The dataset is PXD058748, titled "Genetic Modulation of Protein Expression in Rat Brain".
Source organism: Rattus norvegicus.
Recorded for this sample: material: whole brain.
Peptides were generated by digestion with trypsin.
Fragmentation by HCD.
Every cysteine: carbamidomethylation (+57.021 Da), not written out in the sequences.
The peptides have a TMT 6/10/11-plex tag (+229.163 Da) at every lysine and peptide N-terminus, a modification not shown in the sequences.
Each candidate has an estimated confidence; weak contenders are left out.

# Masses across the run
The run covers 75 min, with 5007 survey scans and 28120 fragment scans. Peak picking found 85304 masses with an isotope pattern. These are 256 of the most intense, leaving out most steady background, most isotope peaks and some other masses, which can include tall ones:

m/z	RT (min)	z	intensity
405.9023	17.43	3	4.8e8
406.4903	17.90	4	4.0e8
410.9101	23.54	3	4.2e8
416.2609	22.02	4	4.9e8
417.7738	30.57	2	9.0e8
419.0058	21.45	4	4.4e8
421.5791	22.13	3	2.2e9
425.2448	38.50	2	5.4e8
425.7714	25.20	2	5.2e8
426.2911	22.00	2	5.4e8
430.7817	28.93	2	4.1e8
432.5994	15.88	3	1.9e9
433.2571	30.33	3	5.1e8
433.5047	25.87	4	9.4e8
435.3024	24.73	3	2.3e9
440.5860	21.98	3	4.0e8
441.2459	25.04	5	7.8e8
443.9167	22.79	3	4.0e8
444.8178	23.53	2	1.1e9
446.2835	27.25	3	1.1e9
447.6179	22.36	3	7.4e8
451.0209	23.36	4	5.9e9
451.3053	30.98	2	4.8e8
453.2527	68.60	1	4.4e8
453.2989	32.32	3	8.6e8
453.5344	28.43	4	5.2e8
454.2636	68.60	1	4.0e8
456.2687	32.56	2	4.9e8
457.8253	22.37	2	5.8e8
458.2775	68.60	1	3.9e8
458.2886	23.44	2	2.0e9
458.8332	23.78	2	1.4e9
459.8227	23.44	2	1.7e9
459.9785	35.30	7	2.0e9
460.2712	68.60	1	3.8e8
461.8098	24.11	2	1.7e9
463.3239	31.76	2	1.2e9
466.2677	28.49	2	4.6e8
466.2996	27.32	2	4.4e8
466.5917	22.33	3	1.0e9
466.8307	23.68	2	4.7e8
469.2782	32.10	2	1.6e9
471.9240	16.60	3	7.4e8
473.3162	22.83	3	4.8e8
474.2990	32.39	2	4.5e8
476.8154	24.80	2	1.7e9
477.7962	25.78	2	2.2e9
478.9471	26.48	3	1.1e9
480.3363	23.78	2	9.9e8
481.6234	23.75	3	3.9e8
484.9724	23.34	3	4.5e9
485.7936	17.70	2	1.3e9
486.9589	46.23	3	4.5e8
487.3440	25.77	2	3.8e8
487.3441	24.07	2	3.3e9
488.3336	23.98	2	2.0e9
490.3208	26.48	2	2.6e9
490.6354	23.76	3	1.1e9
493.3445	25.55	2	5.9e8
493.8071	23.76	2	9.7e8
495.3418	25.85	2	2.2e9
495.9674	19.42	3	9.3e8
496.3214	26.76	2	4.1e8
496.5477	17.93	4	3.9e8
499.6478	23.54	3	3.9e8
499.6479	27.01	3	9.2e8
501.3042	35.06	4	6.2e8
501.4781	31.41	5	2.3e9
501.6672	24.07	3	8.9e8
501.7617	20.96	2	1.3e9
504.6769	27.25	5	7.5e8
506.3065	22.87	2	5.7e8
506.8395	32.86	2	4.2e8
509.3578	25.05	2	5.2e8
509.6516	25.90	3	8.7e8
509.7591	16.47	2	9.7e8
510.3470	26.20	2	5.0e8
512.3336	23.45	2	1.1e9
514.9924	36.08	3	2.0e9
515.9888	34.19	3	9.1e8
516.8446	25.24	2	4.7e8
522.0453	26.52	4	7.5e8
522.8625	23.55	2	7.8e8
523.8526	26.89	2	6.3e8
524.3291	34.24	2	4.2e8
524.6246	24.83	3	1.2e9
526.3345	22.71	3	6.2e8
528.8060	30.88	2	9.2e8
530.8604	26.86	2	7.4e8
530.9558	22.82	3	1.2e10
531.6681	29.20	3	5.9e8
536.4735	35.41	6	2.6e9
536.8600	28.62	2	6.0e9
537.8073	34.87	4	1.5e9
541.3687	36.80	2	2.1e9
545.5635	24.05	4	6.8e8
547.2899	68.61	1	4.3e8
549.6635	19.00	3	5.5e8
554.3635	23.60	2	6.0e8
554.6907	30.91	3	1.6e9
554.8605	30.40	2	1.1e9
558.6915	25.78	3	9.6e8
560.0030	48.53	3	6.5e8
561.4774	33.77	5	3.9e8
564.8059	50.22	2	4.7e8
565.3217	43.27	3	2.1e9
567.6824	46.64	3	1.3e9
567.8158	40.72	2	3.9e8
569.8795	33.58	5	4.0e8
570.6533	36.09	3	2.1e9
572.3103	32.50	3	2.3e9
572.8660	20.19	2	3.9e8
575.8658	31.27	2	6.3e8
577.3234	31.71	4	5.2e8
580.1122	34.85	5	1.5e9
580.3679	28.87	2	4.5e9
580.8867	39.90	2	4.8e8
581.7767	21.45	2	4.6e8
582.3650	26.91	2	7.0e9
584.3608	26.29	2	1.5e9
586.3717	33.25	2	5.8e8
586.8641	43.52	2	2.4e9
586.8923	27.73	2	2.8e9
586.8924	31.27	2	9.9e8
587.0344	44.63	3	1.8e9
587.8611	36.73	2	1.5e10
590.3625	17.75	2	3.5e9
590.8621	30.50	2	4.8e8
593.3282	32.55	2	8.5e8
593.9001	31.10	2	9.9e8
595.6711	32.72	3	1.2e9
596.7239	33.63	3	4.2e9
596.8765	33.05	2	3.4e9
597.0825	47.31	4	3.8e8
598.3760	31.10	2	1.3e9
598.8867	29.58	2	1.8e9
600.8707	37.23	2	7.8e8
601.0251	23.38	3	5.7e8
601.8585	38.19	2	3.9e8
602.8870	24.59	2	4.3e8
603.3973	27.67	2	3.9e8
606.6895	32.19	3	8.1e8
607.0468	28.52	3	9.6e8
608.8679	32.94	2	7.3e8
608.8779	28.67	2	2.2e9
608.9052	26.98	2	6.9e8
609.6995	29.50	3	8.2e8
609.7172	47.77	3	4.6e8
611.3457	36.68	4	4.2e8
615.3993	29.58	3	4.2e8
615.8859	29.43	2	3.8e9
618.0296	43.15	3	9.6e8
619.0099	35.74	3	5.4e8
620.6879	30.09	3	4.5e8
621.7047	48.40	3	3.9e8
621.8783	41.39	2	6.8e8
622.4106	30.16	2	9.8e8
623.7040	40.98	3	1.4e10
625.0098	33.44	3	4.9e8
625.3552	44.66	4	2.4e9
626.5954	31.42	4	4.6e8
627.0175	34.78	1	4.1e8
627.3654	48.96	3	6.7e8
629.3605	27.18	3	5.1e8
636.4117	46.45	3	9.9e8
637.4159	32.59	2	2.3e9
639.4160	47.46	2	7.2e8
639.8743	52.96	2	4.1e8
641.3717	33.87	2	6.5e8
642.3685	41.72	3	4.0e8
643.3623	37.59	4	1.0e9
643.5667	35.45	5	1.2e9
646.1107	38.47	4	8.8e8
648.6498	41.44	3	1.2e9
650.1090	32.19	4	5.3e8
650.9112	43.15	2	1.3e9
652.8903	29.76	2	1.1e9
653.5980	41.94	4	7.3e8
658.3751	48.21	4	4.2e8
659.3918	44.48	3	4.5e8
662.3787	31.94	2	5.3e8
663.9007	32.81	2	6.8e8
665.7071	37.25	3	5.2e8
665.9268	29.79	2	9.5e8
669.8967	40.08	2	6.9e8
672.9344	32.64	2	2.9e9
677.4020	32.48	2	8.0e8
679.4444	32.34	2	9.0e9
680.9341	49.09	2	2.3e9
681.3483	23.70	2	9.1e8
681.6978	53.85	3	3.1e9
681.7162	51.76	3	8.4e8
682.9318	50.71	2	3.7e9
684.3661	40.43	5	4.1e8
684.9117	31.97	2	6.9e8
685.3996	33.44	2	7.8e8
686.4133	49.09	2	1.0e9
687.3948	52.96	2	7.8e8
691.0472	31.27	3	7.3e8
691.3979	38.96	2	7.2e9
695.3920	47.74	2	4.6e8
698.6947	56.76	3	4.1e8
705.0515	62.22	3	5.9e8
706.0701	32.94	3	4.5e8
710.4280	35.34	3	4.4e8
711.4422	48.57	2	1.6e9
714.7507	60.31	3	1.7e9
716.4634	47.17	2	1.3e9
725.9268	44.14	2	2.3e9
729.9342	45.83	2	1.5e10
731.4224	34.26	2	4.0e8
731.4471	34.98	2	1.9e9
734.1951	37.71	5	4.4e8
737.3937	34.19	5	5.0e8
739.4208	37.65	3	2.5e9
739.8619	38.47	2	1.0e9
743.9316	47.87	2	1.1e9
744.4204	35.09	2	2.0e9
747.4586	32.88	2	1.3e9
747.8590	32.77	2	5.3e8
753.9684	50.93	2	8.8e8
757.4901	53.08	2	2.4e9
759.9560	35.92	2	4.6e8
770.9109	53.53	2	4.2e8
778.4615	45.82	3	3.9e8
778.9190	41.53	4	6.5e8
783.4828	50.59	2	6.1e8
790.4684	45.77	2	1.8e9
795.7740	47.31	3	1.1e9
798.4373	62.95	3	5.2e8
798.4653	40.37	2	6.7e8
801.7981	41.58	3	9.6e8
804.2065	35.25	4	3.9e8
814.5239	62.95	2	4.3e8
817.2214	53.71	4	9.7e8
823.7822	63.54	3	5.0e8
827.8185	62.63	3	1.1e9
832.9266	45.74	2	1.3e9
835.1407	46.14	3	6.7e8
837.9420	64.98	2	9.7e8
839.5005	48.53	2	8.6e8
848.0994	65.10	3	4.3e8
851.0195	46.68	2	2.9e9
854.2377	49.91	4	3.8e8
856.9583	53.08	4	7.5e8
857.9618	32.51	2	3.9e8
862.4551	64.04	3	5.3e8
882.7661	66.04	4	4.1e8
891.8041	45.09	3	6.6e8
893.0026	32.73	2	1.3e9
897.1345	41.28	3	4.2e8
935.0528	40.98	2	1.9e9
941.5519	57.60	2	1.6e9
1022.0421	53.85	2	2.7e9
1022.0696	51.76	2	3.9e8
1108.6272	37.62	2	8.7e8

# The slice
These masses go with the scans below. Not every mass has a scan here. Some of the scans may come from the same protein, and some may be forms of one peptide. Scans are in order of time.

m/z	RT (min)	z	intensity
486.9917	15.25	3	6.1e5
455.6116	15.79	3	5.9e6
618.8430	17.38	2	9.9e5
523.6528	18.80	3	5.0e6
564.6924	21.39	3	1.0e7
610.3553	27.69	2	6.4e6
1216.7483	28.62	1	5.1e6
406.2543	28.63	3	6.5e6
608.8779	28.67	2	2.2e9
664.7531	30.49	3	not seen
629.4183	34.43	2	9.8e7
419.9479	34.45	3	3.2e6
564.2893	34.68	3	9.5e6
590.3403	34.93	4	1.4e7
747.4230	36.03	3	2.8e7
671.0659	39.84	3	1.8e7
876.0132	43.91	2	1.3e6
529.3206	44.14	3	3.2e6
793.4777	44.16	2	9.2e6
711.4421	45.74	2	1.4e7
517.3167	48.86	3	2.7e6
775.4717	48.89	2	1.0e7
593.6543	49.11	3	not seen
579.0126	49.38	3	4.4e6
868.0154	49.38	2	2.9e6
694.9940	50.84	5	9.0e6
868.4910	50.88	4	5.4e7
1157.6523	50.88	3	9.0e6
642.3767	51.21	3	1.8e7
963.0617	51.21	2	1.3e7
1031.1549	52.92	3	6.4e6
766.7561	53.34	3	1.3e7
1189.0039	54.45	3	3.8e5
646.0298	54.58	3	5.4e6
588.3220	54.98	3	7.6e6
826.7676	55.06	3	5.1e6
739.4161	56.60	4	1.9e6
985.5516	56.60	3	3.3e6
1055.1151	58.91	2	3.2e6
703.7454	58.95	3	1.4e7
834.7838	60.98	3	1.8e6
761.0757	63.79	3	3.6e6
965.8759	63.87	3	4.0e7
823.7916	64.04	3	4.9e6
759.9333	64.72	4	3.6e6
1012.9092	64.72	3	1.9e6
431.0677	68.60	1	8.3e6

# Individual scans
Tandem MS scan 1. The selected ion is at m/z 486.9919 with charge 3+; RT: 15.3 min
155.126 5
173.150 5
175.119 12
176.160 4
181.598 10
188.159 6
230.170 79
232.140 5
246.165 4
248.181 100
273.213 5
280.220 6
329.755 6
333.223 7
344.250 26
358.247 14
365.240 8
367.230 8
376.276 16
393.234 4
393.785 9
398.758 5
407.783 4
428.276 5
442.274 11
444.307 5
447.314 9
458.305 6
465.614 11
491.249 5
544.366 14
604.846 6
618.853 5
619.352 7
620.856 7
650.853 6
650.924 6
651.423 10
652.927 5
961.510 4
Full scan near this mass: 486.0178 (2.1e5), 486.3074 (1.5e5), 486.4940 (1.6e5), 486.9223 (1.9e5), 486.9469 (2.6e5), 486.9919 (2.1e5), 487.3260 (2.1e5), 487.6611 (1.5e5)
Call: KGAVTPAK (very likely, 90%)
Annotated peaks: {"230.170": "tag ion", "358.247": "b3++", "376.276": "y1", "407.783": "b4++", "447.314": "y2", "458.305": "b5++", "544.366": "y3"}

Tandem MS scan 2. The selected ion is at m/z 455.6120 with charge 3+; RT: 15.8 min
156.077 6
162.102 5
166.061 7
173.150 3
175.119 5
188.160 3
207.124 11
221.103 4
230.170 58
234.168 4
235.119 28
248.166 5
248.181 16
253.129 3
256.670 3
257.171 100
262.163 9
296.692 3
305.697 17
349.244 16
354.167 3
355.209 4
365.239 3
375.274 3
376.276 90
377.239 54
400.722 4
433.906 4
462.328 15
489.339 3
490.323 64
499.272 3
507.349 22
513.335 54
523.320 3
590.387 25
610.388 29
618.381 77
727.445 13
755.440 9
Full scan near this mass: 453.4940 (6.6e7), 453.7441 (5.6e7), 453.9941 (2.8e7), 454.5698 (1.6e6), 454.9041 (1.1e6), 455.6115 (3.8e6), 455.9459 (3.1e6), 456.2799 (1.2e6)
Call: FLQHPHK (near certain, 98%)
Annotated peaks: {"207.124": "internal HP-CO", "230.170": "tag ion", "235.119": "internal HP", "257.171": "y2++", "305.697": "y3++", "349.244": "a1", "376.276": "y1", "377.239": "b1", "462.328": "a2", "490.323": "b2", "513.335": "y2", "590.387": "a3", "610.388": "y3", "618.381": "b3", "727.445": "a4", "755.440": "b4"}

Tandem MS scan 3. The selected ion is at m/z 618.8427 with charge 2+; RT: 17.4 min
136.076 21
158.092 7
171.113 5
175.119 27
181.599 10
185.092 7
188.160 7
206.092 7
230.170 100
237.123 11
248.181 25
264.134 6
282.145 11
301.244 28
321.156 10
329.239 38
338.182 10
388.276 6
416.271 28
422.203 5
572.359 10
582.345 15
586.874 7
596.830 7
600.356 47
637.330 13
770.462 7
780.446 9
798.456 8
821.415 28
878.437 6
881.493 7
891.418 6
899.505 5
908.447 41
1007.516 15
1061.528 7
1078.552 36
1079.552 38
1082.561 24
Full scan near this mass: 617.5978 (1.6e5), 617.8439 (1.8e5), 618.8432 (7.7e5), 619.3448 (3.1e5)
Call: VSPSPTTYR (near certain, 99%)
Annotated peaks: {"136.076": "immonium Y", "158.092": "y1-NH3", "175.119": "y1", "185.092": "internal SP", "230.170": "tag ion", "264.134": "internal PSP-H2O", "282.145": "internal PSP", "301.244": "a1", "321.156": "y2-NH3", "329.239": "b1", "338.182": "y2", "388.276": "a2", "416.271": "b2", "422.203": "y3-NH3", "572.359": "a4", "582.345": "b4-H2O", "600.356": "b4", "637.330": "y5", "770.462": "a6", "780.446": "b6-H2O", "798.456": "b6", "821.415": "y7", "881.493": "b7-H2O", "891.418": "y8-NH3", "899.505": "b7", "908.447": "y8"}

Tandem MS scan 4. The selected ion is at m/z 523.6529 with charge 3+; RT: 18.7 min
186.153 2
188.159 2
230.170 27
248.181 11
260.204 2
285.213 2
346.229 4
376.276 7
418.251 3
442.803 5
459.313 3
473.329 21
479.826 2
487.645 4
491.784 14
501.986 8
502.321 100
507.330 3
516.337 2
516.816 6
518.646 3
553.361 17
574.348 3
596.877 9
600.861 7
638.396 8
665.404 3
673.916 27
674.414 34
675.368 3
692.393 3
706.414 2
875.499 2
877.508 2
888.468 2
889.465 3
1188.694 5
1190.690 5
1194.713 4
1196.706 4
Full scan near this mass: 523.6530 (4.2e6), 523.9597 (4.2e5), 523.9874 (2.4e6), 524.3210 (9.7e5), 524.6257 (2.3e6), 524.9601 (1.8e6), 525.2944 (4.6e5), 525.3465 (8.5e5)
Call: M[+15.9949]SFQKPK (very likely, 90%)
Annotated peaks: {"230.170": "tag ion", "376.276": "y1", "473.329": "y2", "479.826": "y4++", "502.321": "p-CH4SO+++", "553.361": "y5++", "596.877": "y6++", "675.368": "b4-CH4SO"}

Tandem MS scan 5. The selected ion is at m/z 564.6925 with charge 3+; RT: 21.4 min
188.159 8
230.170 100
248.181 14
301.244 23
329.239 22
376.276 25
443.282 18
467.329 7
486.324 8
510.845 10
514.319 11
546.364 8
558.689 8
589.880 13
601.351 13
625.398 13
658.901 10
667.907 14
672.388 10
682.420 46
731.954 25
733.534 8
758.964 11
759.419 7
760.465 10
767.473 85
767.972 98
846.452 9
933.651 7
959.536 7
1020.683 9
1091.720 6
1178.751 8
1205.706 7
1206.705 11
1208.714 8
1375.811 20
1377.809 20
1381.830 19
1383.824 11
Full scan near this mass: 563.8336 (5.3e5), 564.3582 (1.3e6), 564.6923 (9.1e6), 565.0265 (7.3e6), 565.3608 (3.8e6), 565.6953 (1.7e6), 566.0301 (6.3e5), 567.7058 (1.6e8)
Call: VNASASSLKK (near certain, 99%)
Annotated peaks: {"230.170": "tag ion", "301.244": "a1", "329.239": "b1", "376.276": "y1", "443.282": "b2", "467.329": "y4++", "486.324": "a3", "510.845": "y5++", "514.319": "b3", "546.364": "y6++", "558.689": "p-H2O+++", "589.880": "y7++", "601.351": "b4", "625.398": "y8++", "658.901": "b9++", "672.388": "b5", "682.420": "y9++", "733.534": "y2", "759.419": "b6", "846.452": "b7", "933.651": "y4", "959.536": "b8", "1020.683": "y5", "1091.720": "y6", "1178.751": "y7"}

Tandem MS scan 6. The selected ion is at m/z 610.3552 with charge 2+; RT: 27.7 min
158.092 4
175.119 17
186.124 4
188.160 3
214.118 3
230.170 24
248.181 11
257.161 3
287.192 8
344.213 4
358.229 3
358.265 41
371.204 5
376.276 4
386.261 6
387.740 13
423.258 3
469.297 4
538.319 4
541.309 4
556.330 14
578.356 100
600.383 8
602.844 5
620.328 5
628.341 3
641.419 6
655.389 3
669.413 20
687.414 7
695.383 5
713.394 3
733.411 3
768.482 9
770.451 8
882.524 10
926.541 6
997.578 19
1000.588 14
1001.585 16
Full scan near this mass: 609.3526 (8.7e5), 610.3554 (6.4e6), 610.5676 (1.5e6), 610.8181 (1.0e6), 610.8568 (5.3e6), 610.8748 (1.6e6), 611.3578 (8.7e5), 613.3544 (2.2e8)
Call: GVM[+15.9949]SLVNVR (near certain, 99%)
Annotated peaks: {"158.092": "y1-NH3", "175.119": "y1", "230.170": "tag ion", "257.161": "y2-NH3", "287.192": "b1", "344.213": "y6++", "358.265": "a2", "371.204": "y3-NH3", "386.261": "b2", "469.297": "b3-CH4SO", "556.330": "b4-CH4SO", "578.356": "p-CH4SO++", "600.383": "y5", "620.328": "b4", "669.413": "b5-CH4SO", "687.414": "y6", "733.411": "b5", "768.482": "b6-CH4SO", "770.451": "y7-CH4SO", "882.524": "b7-CH4SO"}

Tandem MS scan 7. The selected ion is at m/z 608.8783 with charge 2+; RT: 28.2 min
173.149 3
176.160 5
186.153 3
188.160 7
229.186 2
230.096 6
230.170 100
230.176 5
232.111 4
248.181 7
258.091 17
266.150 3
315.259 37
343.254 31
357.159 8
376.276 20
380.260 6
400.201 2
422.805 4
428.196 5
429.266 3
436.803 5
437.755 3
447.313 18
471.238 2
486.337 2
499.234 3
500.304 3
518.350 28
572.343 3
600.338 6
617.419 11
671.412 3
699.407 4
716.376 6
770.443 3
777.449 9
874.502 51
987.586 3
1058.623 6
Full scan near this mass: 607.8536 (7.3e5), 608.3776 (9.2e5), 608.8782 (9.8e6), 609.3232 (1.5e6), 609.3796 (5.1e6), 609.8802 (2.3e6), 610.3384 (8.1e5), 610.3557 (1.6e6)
Call: LPCVAAK (near certain, 99%)
Annotated peaks: {"230.096": "internal PC-CO", "230.170": "tag ion", "258.091": "internal PC", "315.259": "a1", "343.254": "b1", "357.159": "internal PCV", "376.276": "y1", "428.196": "internal PCVA", "437.755": "y6++", "447.313": "y2", "499.234": "internal PCVAA", "518.350": "y3", "572.343": "a3", "600.338": "b3", "617.419": "y4", "671.412": "a4", "699.407": "b4", "770.443": "b5", "777.449": "y5", "874.502": "y6"}

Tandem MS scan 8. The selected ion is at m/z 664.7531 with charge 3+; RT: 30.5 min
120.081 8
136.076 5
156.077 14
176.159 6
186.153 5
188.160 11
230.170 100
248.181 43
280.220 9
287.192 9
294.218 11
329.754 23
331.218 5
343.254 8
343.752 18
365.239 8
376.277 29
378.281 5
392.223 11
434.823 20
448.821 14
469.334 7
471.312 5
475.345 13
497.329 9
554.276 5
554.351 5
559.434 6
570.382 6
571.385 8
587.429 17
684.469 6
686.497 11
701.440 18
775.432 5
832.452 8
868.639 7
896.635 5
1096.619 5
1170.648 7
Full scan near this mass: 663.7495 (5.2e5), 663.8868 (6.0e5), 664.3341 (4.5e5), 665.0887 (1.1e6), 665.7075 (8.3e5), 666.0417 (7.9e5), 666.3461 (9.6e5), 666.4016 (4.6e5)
Call: KVPLPGPGSPEVK (near certain, 99%)
Annotated peaks: {"230.170": "tag ion", "294.218": "b1++", "343.752": "b2++", "376.277": "y1", "448.821": "b4++", "475.345": "y2", "559.434": "a1", "587.429": "b1", "686.497": "b2", "701.440": "y4", "868.639": "a4", "896.635": "b4", "1096.619": "y9"}

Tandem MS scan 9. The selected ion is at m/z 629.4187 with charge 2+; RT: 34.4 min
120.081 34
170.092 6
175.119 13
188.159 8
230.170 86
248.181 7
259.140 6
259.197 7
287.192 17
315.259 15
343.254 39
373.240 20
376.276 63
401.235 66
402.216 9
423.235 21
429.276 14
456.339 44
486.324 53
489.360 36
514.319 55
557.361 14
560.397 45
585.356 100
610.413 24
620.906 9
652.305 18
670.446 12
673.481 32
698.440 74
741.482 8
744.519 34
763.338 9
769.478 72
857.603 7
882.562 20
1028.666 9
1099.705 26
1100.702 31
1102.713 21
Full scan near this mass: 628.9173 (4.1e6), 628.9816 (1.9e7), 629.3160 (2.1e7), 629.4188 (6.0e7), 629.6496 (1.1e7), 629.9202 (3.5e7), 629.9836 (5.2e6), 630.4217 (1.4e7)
Call: GNIALAIK (near certain, 99%)
Annotated peaks: {"230.170": "tag ion", "259.197": "a1", "287.192": "b1", "373.240": "a2", "376.276": "y1", "401.235": "b2", "486.324": "y7++", "489.360": "y2", "514.319": "b3", "557.361": "a4", "560.397": "y3", "585.356": "b4", "620.906": "p-NH3++", "670.446": "a5", "673.481": "y4", "698.440": "b5", "741.482": "a6", "744.519": "y5", "769.478": "b6", "857.603": "y6", "882.562": "b7"}

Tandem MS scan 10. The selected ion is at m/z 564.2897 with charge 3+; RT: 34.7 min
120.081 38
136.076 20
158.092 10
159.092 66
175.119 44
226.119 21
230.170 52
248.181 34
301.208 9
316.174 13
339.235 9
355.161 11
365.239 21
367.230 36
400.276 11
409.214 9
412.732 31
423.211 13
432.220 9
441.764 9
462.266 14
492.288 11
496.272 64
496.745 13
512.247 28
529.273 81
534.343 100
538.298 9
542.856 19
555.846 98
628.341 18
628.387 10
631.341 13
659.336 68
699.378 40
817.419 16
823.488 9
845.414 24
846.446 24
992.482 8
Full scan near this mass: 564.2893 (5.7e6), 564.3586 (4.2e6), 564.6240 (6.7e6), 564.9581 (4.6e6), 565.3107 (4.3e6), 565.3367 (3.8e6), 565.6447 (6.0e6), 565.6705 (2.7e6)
Call: HEYWFAVPQER (near certain, 99%)
Annotated peaks: {"120.081": "immonium F", "136.076": "immonium Y", "158.092": "y1-NH3", "159.092": "immonium W", "175.119": "y1", "226.119": "internal PQ", "230.170": "tag ion", "339.235": "a1", "355.161": "internal PQE", "367.230": "b1", "423.211": "b4++", "432.220": "y3", "496.272": "b2", "496.745": "b5++", "512.247": "y4-NH3", "529.273": "y4", "628.341": "y5", "631.341": "a3", "659.336": "b3", "699.378": "y6", "817.419": "a4", "845.414": "b4", "846.446": "y7", "992.482": "b5"}

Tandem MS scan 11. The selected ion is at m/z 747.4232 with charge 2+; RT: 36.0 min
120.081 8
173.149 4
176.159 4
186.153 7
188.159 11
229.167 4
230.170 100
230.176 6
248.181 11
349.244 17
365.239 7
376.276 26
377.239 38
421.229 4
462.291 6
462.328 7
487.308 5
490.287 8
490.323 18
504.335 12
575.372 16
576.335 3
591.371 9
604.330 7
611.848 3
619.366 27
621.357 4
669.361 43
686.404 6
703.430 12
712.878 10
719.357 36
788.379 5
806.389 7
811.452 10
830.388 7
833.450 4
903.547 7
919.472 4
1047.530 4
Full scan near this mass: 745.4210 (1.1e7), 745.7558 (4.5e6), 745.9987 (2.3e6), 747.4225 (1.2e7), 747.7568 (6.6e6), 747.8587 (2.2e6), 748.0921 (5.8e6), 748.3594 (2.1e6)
Call: WMLCVAGAK (long shot, 35%); else YTSVAFGYK (long shot, 25%); else something else (toss-up, 40%)
Another sequence also explains some of the peaks.
Annotated peaks for the first candidate: {"230.170": "tag ion", "376.276": "y1", "487.308": "y3-NH3", "504.335": "y3", "575.372": "y4", "919.472": "b5", "1047.530": "b7"}

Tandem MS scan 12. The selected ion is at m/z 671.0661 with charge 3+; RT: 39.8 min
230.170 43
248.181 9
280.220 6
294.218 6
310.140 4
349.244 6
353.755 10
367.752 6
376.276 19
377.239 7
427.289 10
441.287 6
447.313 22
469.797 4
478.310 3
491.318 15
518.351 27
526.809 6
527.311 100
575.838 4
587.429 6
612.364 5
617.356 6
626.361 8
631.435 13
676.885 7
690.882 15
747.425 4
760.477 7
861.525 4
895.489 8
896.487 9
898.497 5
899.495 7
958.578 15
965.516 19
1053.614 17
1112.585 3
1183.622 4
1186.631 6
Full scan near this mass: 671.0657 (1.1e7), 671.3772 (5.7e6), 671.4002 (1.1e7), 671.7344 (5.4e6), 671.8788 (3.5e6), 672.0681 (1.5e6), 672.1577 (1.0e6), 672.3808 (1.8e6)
Call: KFFGDPTELAAK (near certain, 99%)
Annotated peaks: {"230.170": "tag ion", "294.218": "b1++", "367.752": "b2++", "376.276": "y1", "441.287": "b3++", "447.313": "y2", "469.797": "b4++", "518.351": "y3", "527.311": "b5++", "575.838": "b6++", "587.429": "b1", "617.356": "b7-H2O++", "626.361": "b7++", "631.435": "y4", "690.882": "b8++", "747.425": "b9++", "760.477": "y5", "861.525": "y6", "958.578": "y7", "1053.614": "b5"}

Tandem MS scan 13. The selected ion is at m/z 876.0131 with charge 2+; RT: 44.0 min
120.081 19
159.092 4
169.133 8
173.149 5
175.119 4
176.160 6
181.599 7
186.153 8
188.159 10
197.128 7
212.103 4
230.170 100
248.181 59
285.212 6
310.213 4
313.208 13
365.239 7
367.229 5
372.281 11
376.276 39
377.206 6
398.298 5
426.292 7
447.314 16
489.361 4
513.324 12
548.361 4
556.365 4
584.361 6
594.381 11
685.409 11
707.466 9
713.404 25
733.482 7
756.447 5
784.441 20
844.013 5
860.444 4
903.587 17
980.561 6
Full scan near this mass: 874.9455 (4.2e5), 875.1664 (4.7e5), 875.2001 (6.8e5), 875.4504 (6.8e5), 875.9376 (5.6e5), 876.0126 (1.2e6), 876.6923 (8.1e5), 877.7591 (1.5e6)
Call: M[+15.9949]ISAEAPVLFAK (near certain, 99%)
Annotated peaks: {"120.081": "immonium F", "230.170": "tag ion", "310.213": "internal PVL", "376.276": "y1", "377.206": "b1", "426.292": "b2-CH4SO", "447.314": "y2", "513.324": "b3-CH4SO", "584.361": "b4-CH4SO", "594.381": "y3", "707.466": "y4", "713.404": "b5-CH4SO", "784.441": "b6-CH4SO", "844.013": "p-CH4SO++", "903.587": "y6", "980.561": "b8-CH4SO"}

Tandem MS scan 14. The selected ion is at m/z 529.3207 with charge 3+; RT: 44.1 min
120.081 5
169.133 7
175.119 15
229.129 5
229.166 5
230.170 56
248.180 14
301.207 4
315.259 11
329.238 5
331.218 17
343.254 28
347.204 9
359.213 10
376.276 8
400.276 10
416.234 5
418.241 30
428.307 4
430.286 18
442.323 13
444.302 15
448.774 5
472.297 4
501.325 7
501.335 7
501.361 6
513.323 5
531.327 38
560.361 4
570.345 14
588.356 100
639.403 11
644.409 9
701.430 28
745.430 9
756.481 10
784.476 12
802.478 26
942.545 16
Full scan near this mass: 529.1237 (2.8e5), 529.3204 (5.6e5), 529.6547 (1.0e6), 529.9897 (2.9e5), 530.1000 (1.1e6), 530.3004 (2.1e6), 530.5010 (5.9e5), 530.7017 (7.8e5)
Call: TLSGPVTGLLATAR (near certain, 99%)
Annotated peaks: {"175.119": "y1", "229.129": "y2-NH3", "230.170": "tag ion", "331.218": "b1", "347.204": "y3", "418.241": "y4", "444.302": "b2", "513.323": "b3-H2O", "560.361": "a4", "570.345": "b4-H2O", "588.356": "b4", "644.409": "y6", "701.430": "y7", "756.481": "a6", "784.476": "b6", "802.478": "y8", "942.545": "b8"}

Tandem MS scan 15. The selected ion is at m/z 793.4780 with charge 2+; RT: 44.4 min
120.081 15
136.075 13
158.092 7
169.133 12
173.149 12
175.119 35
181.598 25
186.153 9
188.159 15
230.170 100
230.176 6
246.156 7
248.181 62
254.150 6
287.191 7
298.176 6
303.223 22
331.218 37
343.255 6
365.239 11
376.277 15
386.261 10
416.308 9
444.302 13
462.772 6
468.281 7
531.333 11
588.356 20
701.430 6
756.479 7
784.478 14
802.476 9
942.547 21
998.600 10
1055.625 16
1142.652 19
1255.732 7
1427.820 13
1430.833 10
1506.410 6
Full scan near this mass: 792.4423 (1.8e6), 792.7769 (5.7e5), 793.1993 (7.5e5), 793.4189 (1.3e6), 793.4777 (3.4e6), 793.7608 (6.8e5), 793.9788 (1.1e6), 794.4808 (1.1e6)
The same neutral mass as scan 14, at another charge and at about the same time. Shared peaks include scan 14's b1, b2, b4, b6, b8, y1, y7 and y8.
Call: TLSGPVTGLLATAR (near certain, 99%)
Annotated peaks: {"158.092": "y1-NH3", "175.119": "y1", "230.170": "tag ion", "246.156": "y2", "254.150": "internal GPV", "298.176": "internal PVT", "303.223": "a1", "331.218": "b1", "416.308": "a2", "444.302": "b2", "468.281": "internal PVTGL", "531.333": "b3", "588.356": "b4", "701.430": "y7", "756.479": "a6", "784.478": "b6", "802.476": "y8", "942.547": "b8", "998.600": "y10", "1055.625": "b9", "1142.652": "y12", "1255.732": "y13"}

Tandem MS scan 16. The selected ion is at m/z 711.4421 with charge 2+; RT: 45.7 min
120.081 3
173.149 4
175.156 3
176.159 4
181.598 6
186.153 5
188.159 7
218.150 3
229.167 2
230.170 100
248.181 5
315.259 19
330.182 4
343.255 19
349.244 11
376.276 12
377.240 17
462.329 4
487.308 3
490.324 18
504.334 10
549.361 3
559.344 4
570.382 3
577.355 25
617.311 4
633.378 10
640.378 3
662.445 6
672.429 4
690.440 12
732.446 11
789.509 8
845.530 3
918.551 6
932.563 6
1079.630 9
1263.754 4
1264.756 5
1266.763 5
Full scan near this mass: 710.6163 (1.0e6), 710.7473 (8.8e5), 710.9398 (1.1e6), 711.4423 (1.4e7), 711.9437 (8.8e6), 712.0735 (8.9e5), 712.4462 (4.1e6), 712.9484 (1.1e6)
Call: IFSIVEQK (near certain, 99%)
Annotated peaks: {"120.081": "immonium F", "230.170": "tag ion", "315.259": "a1", "343.255": "b1", "376.276": "y1", "462.329": "a2", "487.308": "y2-NH3", "490.324": "b2", "504.334": "y2", "549.361": "a3", "559.344": "b3-H2O", "577.355": "b3", "633.378": "y3", "662.445": "a4", "672.429": "b4-H2O", "690.440": "b4", "732.446": "y4", "789.509": "b5", "845.530": "y5", "918.551": "b6", "932.563": "y6", "1079.630": "y7"}

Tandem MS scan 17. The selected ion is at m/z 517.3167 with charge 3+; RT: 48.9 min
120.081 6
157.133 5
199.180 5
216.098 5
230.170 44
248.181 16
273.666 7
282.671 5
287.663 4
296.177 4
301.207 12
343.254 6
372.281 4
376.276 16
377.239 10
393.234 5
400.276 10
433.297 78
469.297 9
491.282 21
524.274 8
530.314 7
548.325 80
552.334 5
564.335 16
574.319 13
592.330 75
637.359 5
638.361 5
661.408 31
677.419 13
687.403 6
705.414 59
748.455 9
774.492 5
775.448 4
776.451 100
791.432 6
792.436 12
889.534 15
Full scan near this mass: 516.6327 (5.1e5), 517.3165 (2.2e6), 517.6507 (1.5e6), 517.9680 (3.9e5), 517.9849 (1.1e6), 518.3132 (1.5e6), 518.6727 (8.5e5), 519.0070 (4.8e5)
Call: FNTLAIIDGK (near certain, 99%)
Annotated peaks: {"120.081": "immonium F", "216.098": "internal NT", "230.170": "tag ion", "376.276": "y1", "377.239": "b1", "433.297": "y2", "491.282": "b2", "530.314": "y3-H2O", "548.325": "y3", "564.335": "a3", "574.319": "b3-H2O", "592.330": "b3", "661.408": "y4", "677.419": "a4", "687.403": "b4-H2O", "705.414": "b4", "748.455": "a5", "774.492": "y5", "776.451": "b5", "889.534": "b6"}

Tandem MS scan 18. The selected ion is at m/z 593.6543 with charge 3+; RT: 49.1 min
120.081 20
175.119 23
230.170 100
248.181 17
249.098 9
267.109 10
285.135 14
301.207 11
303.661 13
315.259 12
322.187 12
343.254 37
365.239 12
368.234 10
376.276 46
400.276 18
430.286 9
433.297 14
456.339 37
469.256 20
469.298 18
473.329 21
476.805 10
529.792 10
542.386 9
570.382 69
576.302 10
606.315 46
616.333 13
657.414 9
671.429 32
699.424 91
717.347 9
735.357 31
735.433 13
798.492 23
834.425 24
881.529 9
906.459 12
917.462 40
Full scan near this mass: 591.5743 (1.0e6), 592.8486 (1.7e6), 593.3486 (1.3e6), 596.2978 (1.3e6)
Call: LLNEVM[+15.9949]VEHFFR (near certain, 99%)
Annotated peaks: {"120.081": "immonium F", "175.119": "y1", "230.170": "tag ion", "249.098": "internal EH-H2O", "267.109": "internal EH", "285.135": "internal HF", "303.661": "y4++", "315.259": "a1", "322.187": "y2", "343.254": "b1", "456.339": "b2", "469.256": "y3", "542.386": "a3", "570.382": "b3", "606.315": "y4", "671.429": "a4", "699.424": "b4", "717.347": "y5-H2O", "735.357": "y5", "798.492": "b5", "834.425": "y6", "881.529": "b6-CH4SO", "917.462": "y7-CH4SO"}

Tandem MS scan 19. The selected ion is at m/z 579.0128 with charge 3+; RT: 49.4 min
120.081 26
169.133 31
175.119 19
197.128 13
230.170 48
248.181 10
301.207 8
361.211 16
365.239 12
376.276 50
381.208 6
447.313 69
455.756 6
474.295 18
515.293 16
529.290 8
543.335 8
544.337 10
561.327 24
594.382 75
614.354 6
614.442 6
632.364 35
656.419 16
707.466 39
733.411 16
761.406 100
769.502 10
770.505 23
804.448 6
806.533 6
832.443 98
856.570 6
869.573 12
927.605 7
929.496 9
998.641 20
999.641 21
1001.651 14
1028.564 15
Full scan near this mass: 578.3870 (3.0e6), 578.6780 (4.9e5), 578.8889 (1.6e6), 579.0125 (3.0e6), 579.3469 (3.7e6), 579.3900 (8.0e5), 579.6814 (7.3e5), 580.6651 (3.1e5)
Against scan 13, this peptide measures about 16.00 Da lighter. The peaks in common include that scan's y1, y2, y3 and y4. Moved by the same mass: scan 13's b1 to 361.211.
Call: MISAEAPVLFAK (near certain, 99%)
Annotated peaks: {"120.081": "immonium F", "169.133": "internal PV-CO", "197.128": "internal PV", "230.170": "tag ion", "361.211": "b1", "376.276": "y1", "447.313": "y2", "474.295": "b2", "543.335": "y8-H2O++", "561.327": "b3", "594.382": "y3", "614.354": "b4-H2O", "632.364": "b4", "707.466": "y4", "733.411": "a5", "761.406": "b5", "804.448": "a6", "806.533": "y5", "832.443": "b6", "929.496": "b7", "1028.564": "b8"}

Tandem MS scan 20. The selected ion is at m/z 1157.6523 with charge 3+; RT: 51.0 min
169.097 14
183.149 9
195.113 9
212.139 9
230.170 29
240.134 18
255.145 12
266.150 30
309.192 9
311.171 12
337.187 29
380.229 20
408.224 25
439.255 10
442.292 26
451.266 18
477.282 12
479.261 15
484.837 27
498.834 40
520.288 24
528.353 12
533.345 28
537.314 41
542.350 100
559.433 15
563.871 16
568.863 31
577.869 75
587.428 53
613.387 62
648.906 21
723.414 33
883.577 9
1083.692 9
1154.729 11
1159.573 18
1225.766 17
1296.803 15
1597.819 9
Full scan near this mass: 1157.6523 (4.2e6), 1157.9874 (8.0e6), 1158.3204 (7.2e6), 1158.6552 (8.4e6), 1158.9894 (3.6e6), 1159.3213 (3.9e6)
Call: KPAAGLSAAAVPPAAAAPLLDFSSDSVPPAPR (very likely, 90%)
Annotated peaks: {"169.097": "internal PA", "195.113": "internal PP", "230.170": "tag ion", "240.134": "internal PAA", "255.145": "y2-NH3", "266.150": "internal PPA", "311.171": "internal PAAA", "337.187": "internal PPAA", "408.224": "internal PPAAA", "439.255": "internal PLLD", "442.292": "b5++", "479.261": "internal PPAAAA", "498.834": "b6++", "520.288": "y5-NH3", "533.345": "b7-H2O++", "537.314": "y5", "542.350": "b7++", "559.433": "a1", "568.863": "b8-H2O++", "577.869": "b8++", "587.428": "b1", "613.387": "b9++", "648.906": "b10++", "723.414": "y7", "883.577": "b5", "1083.692": "b7", "1154.729": "b8", "1159.573": "y11", "1225.766": "b9", "1296.803": "b10", "1597.819": "y15"}

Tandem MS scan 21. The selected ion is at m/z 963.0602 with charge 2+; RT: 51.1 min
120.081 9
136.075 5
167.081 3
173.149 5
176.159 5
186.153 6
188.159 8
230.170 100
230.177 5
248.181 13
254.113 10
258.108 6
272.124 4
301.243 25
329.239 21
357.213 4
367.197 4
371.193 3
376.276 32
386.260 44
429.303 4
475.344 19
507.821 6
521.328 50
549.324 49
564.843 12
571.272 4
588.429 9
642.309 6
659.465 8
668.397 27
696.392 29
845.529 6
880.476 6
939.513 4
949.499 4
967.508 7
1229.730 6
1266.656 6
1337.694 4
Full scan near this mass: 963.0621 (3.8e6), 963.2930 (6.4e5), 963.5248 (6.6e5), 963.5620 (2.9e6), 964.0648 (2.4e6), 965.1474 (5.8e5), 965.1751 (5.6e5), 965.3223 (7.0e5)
Call: VGYFPSSLGEAIVK (near certain, 99%)
Annotated peaks: {"120.081": "immonium F", "136.075": "immonium Y", "230.170": "tag ion", "254.113": "internal PSS-H2O", "258.108": "internal GEA", "272.124": "internal PSS", "301.243": "a1", "329.239": "b1", "371.193": "internal LGEA", "376.276": "y1", "386.260": "b2", "475.344": "y2", "521.328": "a3", "549.324": "b3", "571.272": "internal PSSLGE", "588.429": "y3", "659.465": "y4", "668.397": "a4", "696.392": "b4", "845.529": "y6", "880.476": "b6", "939.513": "a7", "949.499": "b7-H2O", "967.508": "b7", "1229.730": "y10", "1266.656": "b10", "1337.694": "b11"}

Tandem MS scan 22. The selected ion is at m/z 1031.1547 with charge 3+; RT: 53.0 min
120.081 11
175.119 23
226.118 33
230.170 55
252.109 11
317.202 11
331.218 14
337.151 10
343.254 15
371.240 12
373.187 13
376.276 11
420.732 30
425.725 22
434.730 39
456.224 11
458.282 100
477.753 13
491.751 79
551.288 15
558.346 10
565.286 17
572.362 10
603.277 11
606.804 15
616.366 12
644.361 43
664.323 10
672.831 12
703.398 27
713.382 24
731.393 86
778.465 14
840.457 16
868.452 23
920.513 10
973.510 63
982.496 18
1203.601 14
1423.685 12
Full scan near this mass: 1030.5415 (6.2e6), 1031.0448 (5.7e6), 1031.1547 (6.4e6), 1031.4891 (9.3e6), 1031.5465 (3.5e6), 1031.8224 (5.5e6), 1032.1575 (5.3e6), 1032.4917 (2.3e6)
Call: LDWSHNFTNM[+15.9949]LGYTEPQFTELM[+15.9949]R (very likely, 90%)
Annotated peaks: {"120.081": "immonium F", "175.119": "y1", "226.118": "internal PQ", "230.170": "tag ion", "252.109": "internal HN", "343.254": "b1", "371.240": "y3-CH4SO", "373.187": "internal PQF", "425.725": "b5-H2O++", "434.730": "b5++", "458.282": "b2", "491.751": "b6++", "565.286": "b7++", "603.277": "internal PQFTE", "606.804": "b8-H2O++", "616.366": "a3", "644.361": "b3", "664.323": "b9-NH3++", "672.831": "b9++", "703.398": "a4", "713.382": "b4-H2O", "731.393": "b4", "840.457": "a5", "868.452": "b5", "973.510": "y8-CH4SO", "982.496": "b6", "1203.601": "y10-CH4SO", "1423.685": "y12-CH4SO"}

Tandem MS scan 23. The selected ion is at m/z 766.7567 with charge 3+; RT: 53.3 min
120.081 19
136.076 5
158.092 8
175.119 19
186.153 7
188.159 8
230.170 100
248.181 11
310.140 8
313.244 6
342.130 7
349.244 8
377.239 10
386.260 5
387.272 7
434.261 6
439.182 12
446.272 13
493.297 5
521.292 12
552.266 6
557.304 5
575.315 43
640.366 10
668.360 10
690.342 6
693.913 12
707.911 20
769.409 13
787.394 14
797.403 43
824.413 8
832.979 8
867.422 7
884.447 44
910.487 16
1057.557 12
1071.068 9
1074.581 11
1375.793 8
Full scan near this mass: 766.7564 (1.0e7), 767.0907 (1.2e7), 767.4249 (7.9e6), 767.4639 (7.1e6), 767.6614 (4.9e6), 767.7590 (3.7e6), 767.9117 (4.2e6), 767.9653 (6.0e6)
Call: FGSFEIFKPPDELTGR (near certain, 99%)
Annotated peaks: {"120.081": "immonium F", "158.092": "y1-NH3", "175.119": "y1", "230.170": "tag ion", "310.140": "internal PPD", "342.130": "internal PDE", "349.244": "a1", "377.239": "b1", "434.261": "b2", "439.182": "internal PPDE", "446.272": "y4", "493.297": "a3", "521.292": "b3", "552.266": "internal PPDEL", "557.304": "y5-H2O", "575.315": "y5", "640.366": "a4", "668.360": "b4", "690.342": "y6", "707.911": "b8++", "769.409": "a5", "787.394": "y7", "797.403": "b5", "867.422": "y8-NH3", "884.447": "y8", "910.487": "b6", "1057.557": "b7"}

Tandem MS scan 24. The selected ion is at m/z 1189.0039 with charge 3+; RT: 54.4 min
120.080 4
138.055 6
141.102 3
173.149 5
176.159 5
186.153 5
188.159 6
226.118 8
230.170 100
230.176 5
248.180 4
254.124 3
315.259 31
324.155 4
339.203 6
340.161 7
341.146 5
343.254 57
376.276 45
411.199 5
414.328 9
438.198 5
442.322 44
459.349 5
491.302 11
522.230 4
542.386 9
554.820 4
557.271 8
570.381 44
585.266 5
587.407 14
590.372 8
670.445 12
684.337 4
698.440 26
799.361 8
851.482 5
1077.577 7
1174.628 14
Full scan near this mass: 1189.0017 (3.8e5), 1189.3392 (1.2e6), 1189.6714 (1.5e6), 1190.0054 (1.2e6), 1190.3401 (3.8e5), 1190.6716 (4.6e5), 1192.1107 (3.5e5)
Call: LVQQPQNASTFINRPALGILPPENFVDK (very likely, 90%)
Annotated peaks: {"120.080": "immonium F", "226.118": "internal QP", "230.170": "tag ion", "315.259": "a1", "324.155": "internal PPE", "339.203": "internal PALG", "340.161": "internal PQN", "341.146": "internal PEN", "343.254": "b1", "376.276": "y1", "411.199": "internal PQNA", "414.328": "a2", "438.198": "internal PPEN", "442.322": "b2", "491.302": "y2", "542.386": "a3", "570.381": "b3", "585.266": "internal PPENF", "590.372": "y3", "670.445": "a4", "684.337": "internal PPENFV", "698.440": "b4", "851.482": "y5", "1077.577": "y7", "1174.628": "y8"}

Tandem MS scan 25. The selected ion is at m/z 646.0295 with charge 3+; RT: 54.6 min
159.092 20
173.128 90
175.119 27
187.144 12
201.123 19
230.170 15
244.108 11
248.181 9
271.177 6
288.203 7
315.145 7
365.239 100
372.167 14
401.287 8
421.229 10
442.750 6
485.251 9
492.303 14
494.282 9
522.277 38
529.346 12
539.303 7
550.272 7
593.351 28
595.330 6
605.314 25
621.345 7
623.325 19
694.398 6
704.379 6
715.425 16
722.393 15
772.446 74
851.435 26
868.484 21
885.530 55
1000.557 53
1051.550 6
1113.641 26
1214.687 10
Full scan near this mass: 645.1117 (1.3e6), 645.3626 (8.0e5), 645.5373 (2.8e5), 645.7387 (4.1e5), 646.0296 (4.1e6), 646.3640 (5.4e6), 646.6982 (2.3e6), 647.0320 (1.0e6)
Call: TVYETLDIGWQLLR (near certain, 99%)
Annotated peaks: {"159.092": "immonium W", "175.119": "y1", "230.170": "tag ion", "244.108": "internal GW", "271.177": "y2-NH3", "288.203": "y2", "315.145": "internal WQ", "372.167": "internal GWQ", "401.287": "y3", "485.251": "internal IGWQ", "529.346": "y4", "593.351": "b3", "694.398": "a4", "704.379": "b4-H2O", "715.425": "y5", "722.393": "b4", "772.446": "y6", "885.530": "y7", "1000.557": "y8", "1051.550": "b7", "1113.641": "y9", "1214.687": "y10"}

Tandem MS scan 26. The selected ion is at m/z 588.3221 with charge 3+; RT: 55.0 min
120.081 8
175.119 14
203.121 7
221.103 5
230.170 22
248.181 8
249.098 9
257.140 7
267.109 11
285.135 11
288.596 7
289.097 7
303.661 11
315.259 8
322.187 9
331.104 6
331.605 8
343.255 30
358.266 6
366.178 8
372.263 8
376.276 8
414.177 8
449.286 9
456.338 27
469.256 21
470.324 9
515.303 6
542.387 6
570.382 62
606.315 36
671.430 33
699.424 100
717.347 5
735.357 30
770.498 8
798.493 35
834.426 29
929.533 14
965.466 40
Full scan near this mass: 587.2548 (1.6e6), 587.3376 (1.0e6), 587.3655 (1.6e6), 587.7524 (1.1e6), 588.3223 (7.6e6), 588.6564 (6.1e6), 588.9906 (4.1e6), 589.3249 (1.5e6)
Against scan 18, this peptide measures about 16.00 Da lighter. The peaks in common include that scan's b5, y1, y2, y3, y4, y4++, y5 and y6.
Call: LLNEVMVEHFFR (near certain, 99%)
Annotated peaks: {"120.081": "immonium F", "175.119": "y1", "230.170": "tag ion", "249.098": "internal EH-H2O", "257.140": "internal HF-CO", "267.109": "internal EH", "285.135": "internal HF", "303.661": "y4++", "315.259": "a1", "322.187": "y2", "343.255": "b1", "366.178": "internal VEH", "414.177": "internal EHF", "456.338": "b2", "469.256": "y3", "542.387": "a3", "570.382": "b3", "606.315": "y4", "671.430": "a4", "699.424": "b4", "717.347": "y5-H2O", "735.357": "y5", "770.498": "a5", "798.493": "b5", "834.426": "y6", "929.533": "b6", "965.466": "y7"}

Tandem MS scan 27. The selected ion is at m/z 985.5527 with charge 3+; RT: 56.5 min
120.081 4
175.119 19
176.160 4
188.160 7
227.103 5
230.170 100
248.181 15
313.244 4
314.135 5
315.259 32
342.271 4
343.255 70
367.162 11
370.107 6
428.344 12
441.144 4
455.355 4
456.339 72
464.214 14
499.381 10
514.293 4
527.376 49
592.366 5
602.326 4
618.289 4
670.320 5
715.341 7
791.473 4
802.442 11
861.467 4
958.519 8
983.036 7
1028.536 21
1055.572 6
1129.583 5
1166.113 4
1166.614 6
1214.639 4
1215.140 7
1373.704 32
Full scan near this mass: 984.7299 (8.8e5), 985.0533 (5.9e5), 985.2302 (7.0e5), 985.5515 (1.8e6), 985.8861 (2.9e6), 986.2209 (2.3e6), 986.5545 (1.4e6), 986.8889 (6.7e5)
Call: LLAPPGPDSFKPFTPESLANIER (near certain, 99%)
Annotated peaks: {"120.081": "immonium F", "175.119": "y1", "227.103": "internal PE", "230.170": "tag ion", "314.135": "internal PES", "315.259": "a1", "343.255": "b1", "367.162": "internal PGPD", "428.344": "a2", "456.339": "b2", "464.214": "internal PPGPD", "499.381": "a3", "527.376": "b3", "592.366": "internal SFK", "602.326": "y5", "791.473": "b11++", "802.442": "y7", "983.036": "y15++", "1028.536": "y9", "1129.583": "y10", "1166.113": "y19++", "1166.614": "y19++ isotope", "1214.639": "y20++", "1215.140": "y20++ isotope", "1373.704": "y12"}

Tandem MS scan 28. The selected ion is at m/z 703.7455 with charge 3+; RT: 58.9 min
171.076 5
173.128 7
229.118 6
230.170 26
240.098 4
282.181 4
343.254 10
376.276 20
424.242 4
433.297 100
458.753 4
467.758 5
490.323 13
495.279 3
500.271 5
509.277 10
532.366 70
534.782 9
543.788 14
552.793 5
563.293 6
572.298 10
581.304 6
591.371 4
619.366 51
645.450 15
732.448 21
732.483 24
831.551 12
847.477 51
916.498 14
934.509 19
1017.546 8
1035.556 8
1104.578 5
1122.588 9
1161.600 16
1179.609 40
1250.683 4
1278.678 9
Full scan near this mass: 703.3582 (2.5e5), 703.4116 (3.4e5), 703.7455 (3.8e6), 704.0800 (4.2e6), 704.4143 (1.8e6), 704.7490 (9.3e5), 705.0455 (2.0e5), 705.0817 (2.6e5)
Call: LFEIDSTSGVVSLVGK (near certain, 99%)
Annotated peaks: {"229.118": "internal ID", "230.170": "tag ion", "343.254": "b1", "376.276": "y1", "433.297": "y2", "490.323": "b2", "532.366": "y3", "591.371": "a3", "619.366": "b3", "645.450": "y4", "732.448": "b4", "732.483": "y5", "831.551": "y6", "847.477": "b5", "916.498": "b6-H2O", "934.509": "b6", "1017.546": "b7-H2O", "1035.556": "b7", "1104.578": "b8-H2O", "1122.588": "b8", "1161.600": "b9-H2O", "1179.609": "b9", "1250.683": "a10", "1278.678": "b10"}

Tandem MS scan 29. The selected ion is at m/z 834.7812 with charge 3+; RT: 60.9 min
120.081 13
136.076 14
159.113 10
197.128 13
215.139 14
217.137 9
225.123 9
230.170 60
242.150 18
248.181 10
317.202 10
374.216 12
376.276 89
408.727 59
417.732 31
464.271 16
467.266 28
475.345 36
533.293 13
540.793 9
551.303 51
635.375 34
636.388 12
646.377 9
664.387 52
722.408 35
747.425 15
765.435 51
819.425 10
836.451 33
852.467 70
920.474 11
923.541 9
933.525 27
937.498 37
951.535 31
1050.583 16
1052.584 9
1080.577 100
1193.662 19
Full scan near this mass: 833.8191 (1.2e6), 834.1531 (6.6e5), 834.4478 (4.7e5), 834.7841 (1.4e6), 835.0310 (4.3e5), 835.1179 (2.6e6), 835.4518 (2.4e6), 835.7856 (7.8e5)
Call: SFSLTSVELQMLTNSCVK (near certain, 99%)
Annotated peaks: {"120.081": "immonium F", "197.128": "internal LT-H2O", "215.139": "internal LT", "230.170": "tag ion", "242.150": "internal LQ", "317.202": "b1", "376.276": "y1", "464.271": "b2", "475.345": "y2", "533.293": "b3-H2O", "551.303": "b3", "635.375": "y3", "636.388": "a4", "646.377": "b4-H2O", "664.387": "b4", "722.408": "y4", "747.425": "b5-H2O", "765.435": "b5", "819.425": "y5-NH3", "836.451": "y5", "852.467": "b6", "920.474": "y6-NH3", "923.541": "a7", "933.525": "b7-H2O", "937.498": "y6", "951.535": "b7", "1050.583": "y7", "1052.584": "a8", "1080.577": "b8", "1193.662": "b9"}

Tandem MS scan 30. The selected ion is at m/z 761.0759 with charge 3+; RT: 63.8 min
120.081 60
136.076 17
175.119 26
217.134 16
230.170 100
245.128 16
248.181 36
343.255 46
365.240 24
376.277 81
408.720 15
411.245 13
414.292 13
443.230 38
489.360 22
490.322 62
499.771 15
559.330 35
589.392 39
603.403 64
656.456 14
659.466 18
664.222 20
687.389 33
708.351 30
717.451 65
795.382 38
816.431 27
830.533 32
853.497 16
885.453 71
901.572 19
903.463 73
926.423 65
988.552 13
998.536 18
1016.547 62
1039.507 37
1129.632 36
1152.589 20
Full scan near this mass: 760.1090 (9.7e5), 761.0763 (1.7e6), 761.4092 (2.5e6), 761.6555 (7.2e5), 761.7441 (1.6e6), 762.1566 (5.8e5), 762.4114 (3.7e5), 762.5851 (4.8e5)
Call: LSEQESLLLLMSPSMAFR (near certain, 99%)
Annotated peaks: {"120.081": "immonium F", "175.119": "y1", "230.170": "tag ion", "343.255": "b1", "559.330": "b3", "687.389": "b4", "708.351": "y6", "795.382": "y7", "816.431": "b5", "885.453": "b6-H2O", "903.463": "b6", "926.423": "y8", "988.552": "a7", "998.536": "b7-H2O", "1016.547": "b7", "1039.507": "y9", "1129.632": "b8", "1152.589": "y10"}

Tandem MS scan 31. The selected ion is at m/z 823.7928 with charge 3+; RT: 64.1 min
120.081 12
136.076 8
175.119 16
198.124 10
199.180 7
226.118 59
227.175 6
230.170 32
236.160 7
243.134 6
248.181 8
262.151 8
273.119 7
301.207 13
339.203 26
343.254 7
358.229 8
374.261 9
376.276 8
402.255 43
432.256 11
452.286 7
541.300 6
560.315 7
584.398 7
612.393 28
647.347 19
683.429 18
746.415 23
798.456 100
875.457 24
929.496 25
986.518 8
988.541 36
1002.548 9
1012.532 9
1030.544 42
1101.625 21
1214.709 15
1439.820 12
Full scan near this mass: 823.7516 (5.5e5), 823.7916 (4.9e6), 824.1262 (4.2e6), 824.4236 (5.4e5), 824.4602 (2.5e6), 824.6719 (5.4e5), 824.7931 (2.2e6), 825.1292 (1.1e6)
Call: ATPLADMTPQLLLEVSQGLSR (near certain, 99%)
Annotated peaks: {"175.119": "y1", "198.124": "internal PQ-CO", "199.180": "internal LL-CO", "226.118": "internal PQ", "227.175": "internal LL", "230.170": "tag ion", "243.134": "internal LE", "262.151": "y2", "273.119": "internal SQG", "301.207": "b1", "339.203": "internal PQL", "374.261": "a2", "402.255": "b2", "432.256": "y4", "452.286": "internal PQLL", "560.315": "y5", "584.398": "a4", "612.393": "b4", "647.347": "y6", "683.429": "b5", "746.415": "y7", "798.456": "b6", "875.457": "y8", "929.496": "b7", "988.541": "y9", "1002.548": "a8", "1012.532": "b8-H2O", "1030.544": "b8", "1101.625": "y10", "1214.709": "y11", "1439.820": "y13"}

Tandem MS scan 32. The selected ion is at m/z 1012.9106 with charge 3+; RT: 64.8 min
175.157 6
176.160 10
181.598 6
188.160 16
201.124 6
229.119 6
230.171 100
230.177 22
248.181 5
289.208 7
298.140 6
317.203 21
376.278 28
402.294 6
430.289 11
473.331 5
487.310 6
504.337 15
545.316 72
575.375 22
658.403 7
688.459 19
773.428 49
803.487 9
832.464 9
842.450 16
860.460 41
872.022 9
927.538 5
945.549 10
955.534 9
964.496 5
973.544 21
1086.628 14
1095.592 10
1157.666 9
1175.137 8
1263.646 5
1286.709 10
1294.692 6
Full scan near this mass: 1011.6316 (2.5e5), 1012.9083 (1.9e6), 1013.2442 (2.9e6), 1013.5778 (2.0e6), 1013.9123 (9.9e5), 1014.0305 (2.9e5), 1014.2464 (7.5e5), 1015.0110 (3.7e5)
Call: SLDLDSIIAEVKAQYEDIAQK (near certain, 99%)
Annotated peaks: {"201.124": "internal SI", "229.119": "internal LD", "230.171": "tag ion", "289.208": "a1", "317.203": "b1", "376.278": "y1", "402.294": "a2", "430.289": "b2", "487.310": "y2-NH3", "504.337": "y2", "545.316": "b3", "575.375": "y3", "658.403": "b4", "688.459": "y4", "773.428": "b5", "803.487": "y5", "832.464": "a6", "842.450": "b6-H2O", "860.460": "b6", "872.022": "b12++", "945.549": "a7", "955.534": "b7-H2O", "973.544": "b7", "1086.628": "b8", "1095.592": "y7", "1157.666": "b9", "1175.137": "b17++", "1286.709": "b10", "1294.692": "y9"}

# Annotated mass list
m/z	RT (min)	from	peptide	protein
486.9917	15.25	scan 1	KGAVTPAK	Ncl
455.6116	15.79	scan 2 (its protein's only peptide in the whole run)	FLQHPHK	Adgrg1 (rests on one peptide)
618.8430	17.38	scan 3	VSPSPTTYR	Bcr
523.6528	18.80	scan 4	M[+15.9949]SFQKPK	Oxr1
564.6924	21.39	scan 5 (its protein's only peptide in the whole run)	VNASASSLKK	Fscn1 (rests on one peptide)
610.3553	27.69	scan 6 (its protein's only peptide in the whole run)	GVM[+15.9949]SLVNVR	Ankfy1 (rests on one peptide)
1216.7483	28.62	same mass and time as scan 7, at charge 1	LPCVAAK	Cs
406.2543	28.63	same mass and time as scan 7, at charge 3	LPCVAAK	Cs
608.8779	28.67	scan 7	LPCVAAK	Cs
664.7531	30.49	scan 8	KVPLPGPGSPEVK	Caskin1
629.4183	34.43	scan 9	GNIALAIK	Hsdl2
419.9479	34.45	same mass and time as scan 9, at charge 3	GNIALAIK	Hsdl2
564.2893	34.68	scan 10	HEYWFAVPQER	Oxr1
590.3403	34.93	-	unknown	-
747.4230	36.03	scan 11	WMLCVAGAK (only a guess)	-
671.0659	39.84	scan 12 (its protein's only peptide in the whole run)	KFFGDPTELAAK	Sptbn4 (rests on one peptide)
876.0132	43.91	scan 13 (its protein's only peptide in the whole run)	M[+15.9949]ISAEAPVLFAK	Nfyc (rests on one peptide)
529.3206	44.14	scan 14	TLSGPVTGLLATAR	Caskin1
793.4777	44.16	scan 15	TLSGPVTGLLATAR	Caskin1
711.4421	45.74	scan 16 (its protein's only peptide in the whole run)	IFSIVEQK	Hars1 (rests on one peptide)
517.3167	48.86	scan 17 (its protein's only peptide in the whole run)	FNTLAIIDGK	Prex2 (rests on one peptide)
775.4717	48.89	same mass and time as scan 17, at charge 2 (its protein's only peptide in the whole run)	FNTLAIIDGK	Prex2 (rests on one peptide)
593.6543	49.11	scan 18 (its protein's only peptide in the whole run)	LLNEVM[+15.9949]VEHFFR	Rmnd5a (rests on one peptide)
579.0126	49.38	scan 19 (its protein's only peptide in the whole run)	MISAEAPVLFAK	Nfyc (rests on one peptide)
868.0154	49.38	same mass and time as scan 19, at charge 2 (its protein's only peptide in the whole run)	MISAEAPVLFAK	Nfyc (rests on one peptide)
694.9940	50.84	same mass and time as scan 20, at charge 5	KPAAGLSAAAVPPAAAAPLLDFSSDSVPPAPR	Rtn4
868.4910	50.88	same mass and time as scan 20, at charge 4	KPAAGLSAAAVPPAAAAPLLDFSSDSVPPAPR	Rtn4
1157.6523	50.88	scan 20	KPAAGLSAAAVPPAAAAPLLDFSSDSVPPAPR	Rtn4
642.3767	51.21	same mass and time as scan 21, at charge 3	VGYFPSSLGEAIVK	Caskin1
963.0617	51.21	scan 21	VGYFPSSLGEAIVK	Caskin1
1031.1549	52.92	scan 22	LDWSHNFTNM[+15.9949]LGYTEPQFTELM[+15.9949]R	a variant or close relative of Cs
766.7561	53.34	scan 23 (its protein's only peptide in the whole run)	FGSFEIFKPPDELTGR	Selenoo (rests on one peptide)
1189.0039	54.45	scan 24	LVQQPQNASTFINRPALGILPPENFVDK	Abat
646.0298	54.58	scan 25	TVYETLDIGWQLLR	Atp6v1b2
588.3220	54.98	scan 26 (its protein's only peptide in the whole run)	LLNEVMVEHFFR	Rmnd5a (rests on one peptide)
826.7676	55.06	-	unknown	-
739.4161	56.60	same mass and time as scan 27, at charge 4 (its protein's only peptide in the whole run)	LLAPPGPDSFKPFTPESLANIER	Scn8a (rests on one peptide)
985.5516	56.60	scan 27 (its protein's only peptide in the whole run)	LLAPPGPDSFKPFTPESLANIER	Scn8a (rests on one peptide)
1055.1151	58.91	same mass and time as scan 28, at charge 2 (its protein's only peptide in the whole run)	LFEIDSTSGVVSLVGK	Pcdh7 (rests on one peptide)
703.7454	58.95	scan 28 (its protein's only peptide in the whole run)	LFEIDSTSGVVSLVGK	Pcdh7 (rests on one peptide)
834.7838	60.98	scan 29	SFSLTSVELQMLTNSCVK	Bcr
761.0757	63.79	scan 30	LSEQESLLLLMSPSMAFR	Bcr
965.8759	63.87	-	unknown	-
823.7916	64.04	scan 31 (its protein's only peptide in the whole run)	ATPLADMTPQLLLEVSQGLSR	Tlnrd1 (rests on one peptide)
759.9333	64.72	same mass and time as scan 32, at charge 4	SLDLDSIIAEVKAQYEDIAQK	KRT1 of Homo sapiens (or a close relative), a contaminant
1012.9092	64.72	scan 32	SLDLDSIIAEVKAQYEDIAQK	KRT1 of Homo sapiens (or a close relative), a contaminant
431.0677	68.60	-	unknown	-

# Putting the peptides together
- Scans 3, 29 and 30: 3 peptides of Breakpoint cluster region protein (Bcr, F1LXF1). These scans cover residues 355-363, 817-834 and 870-887 of its 1270 residues.
- Scans 4 and 10: 2 peptides of Oxidation resistance protein 1 (Oxr1, Q4V8B0). These scans cover residues 82-88 and 581-591 of its 839 residues.
- Scans 7 and 22: 2 peptides of Citrate synthase, mitochondrial (Cs, Q8VHF5) or of its close relatives.
- Scans 8, 14, 15 and 21: 3 peptides of Caskin-1 (Caskin1, Q8VHK2). These scans cover residues 334-347, 1066-1079 and 1250-1262 of its 1430 residues.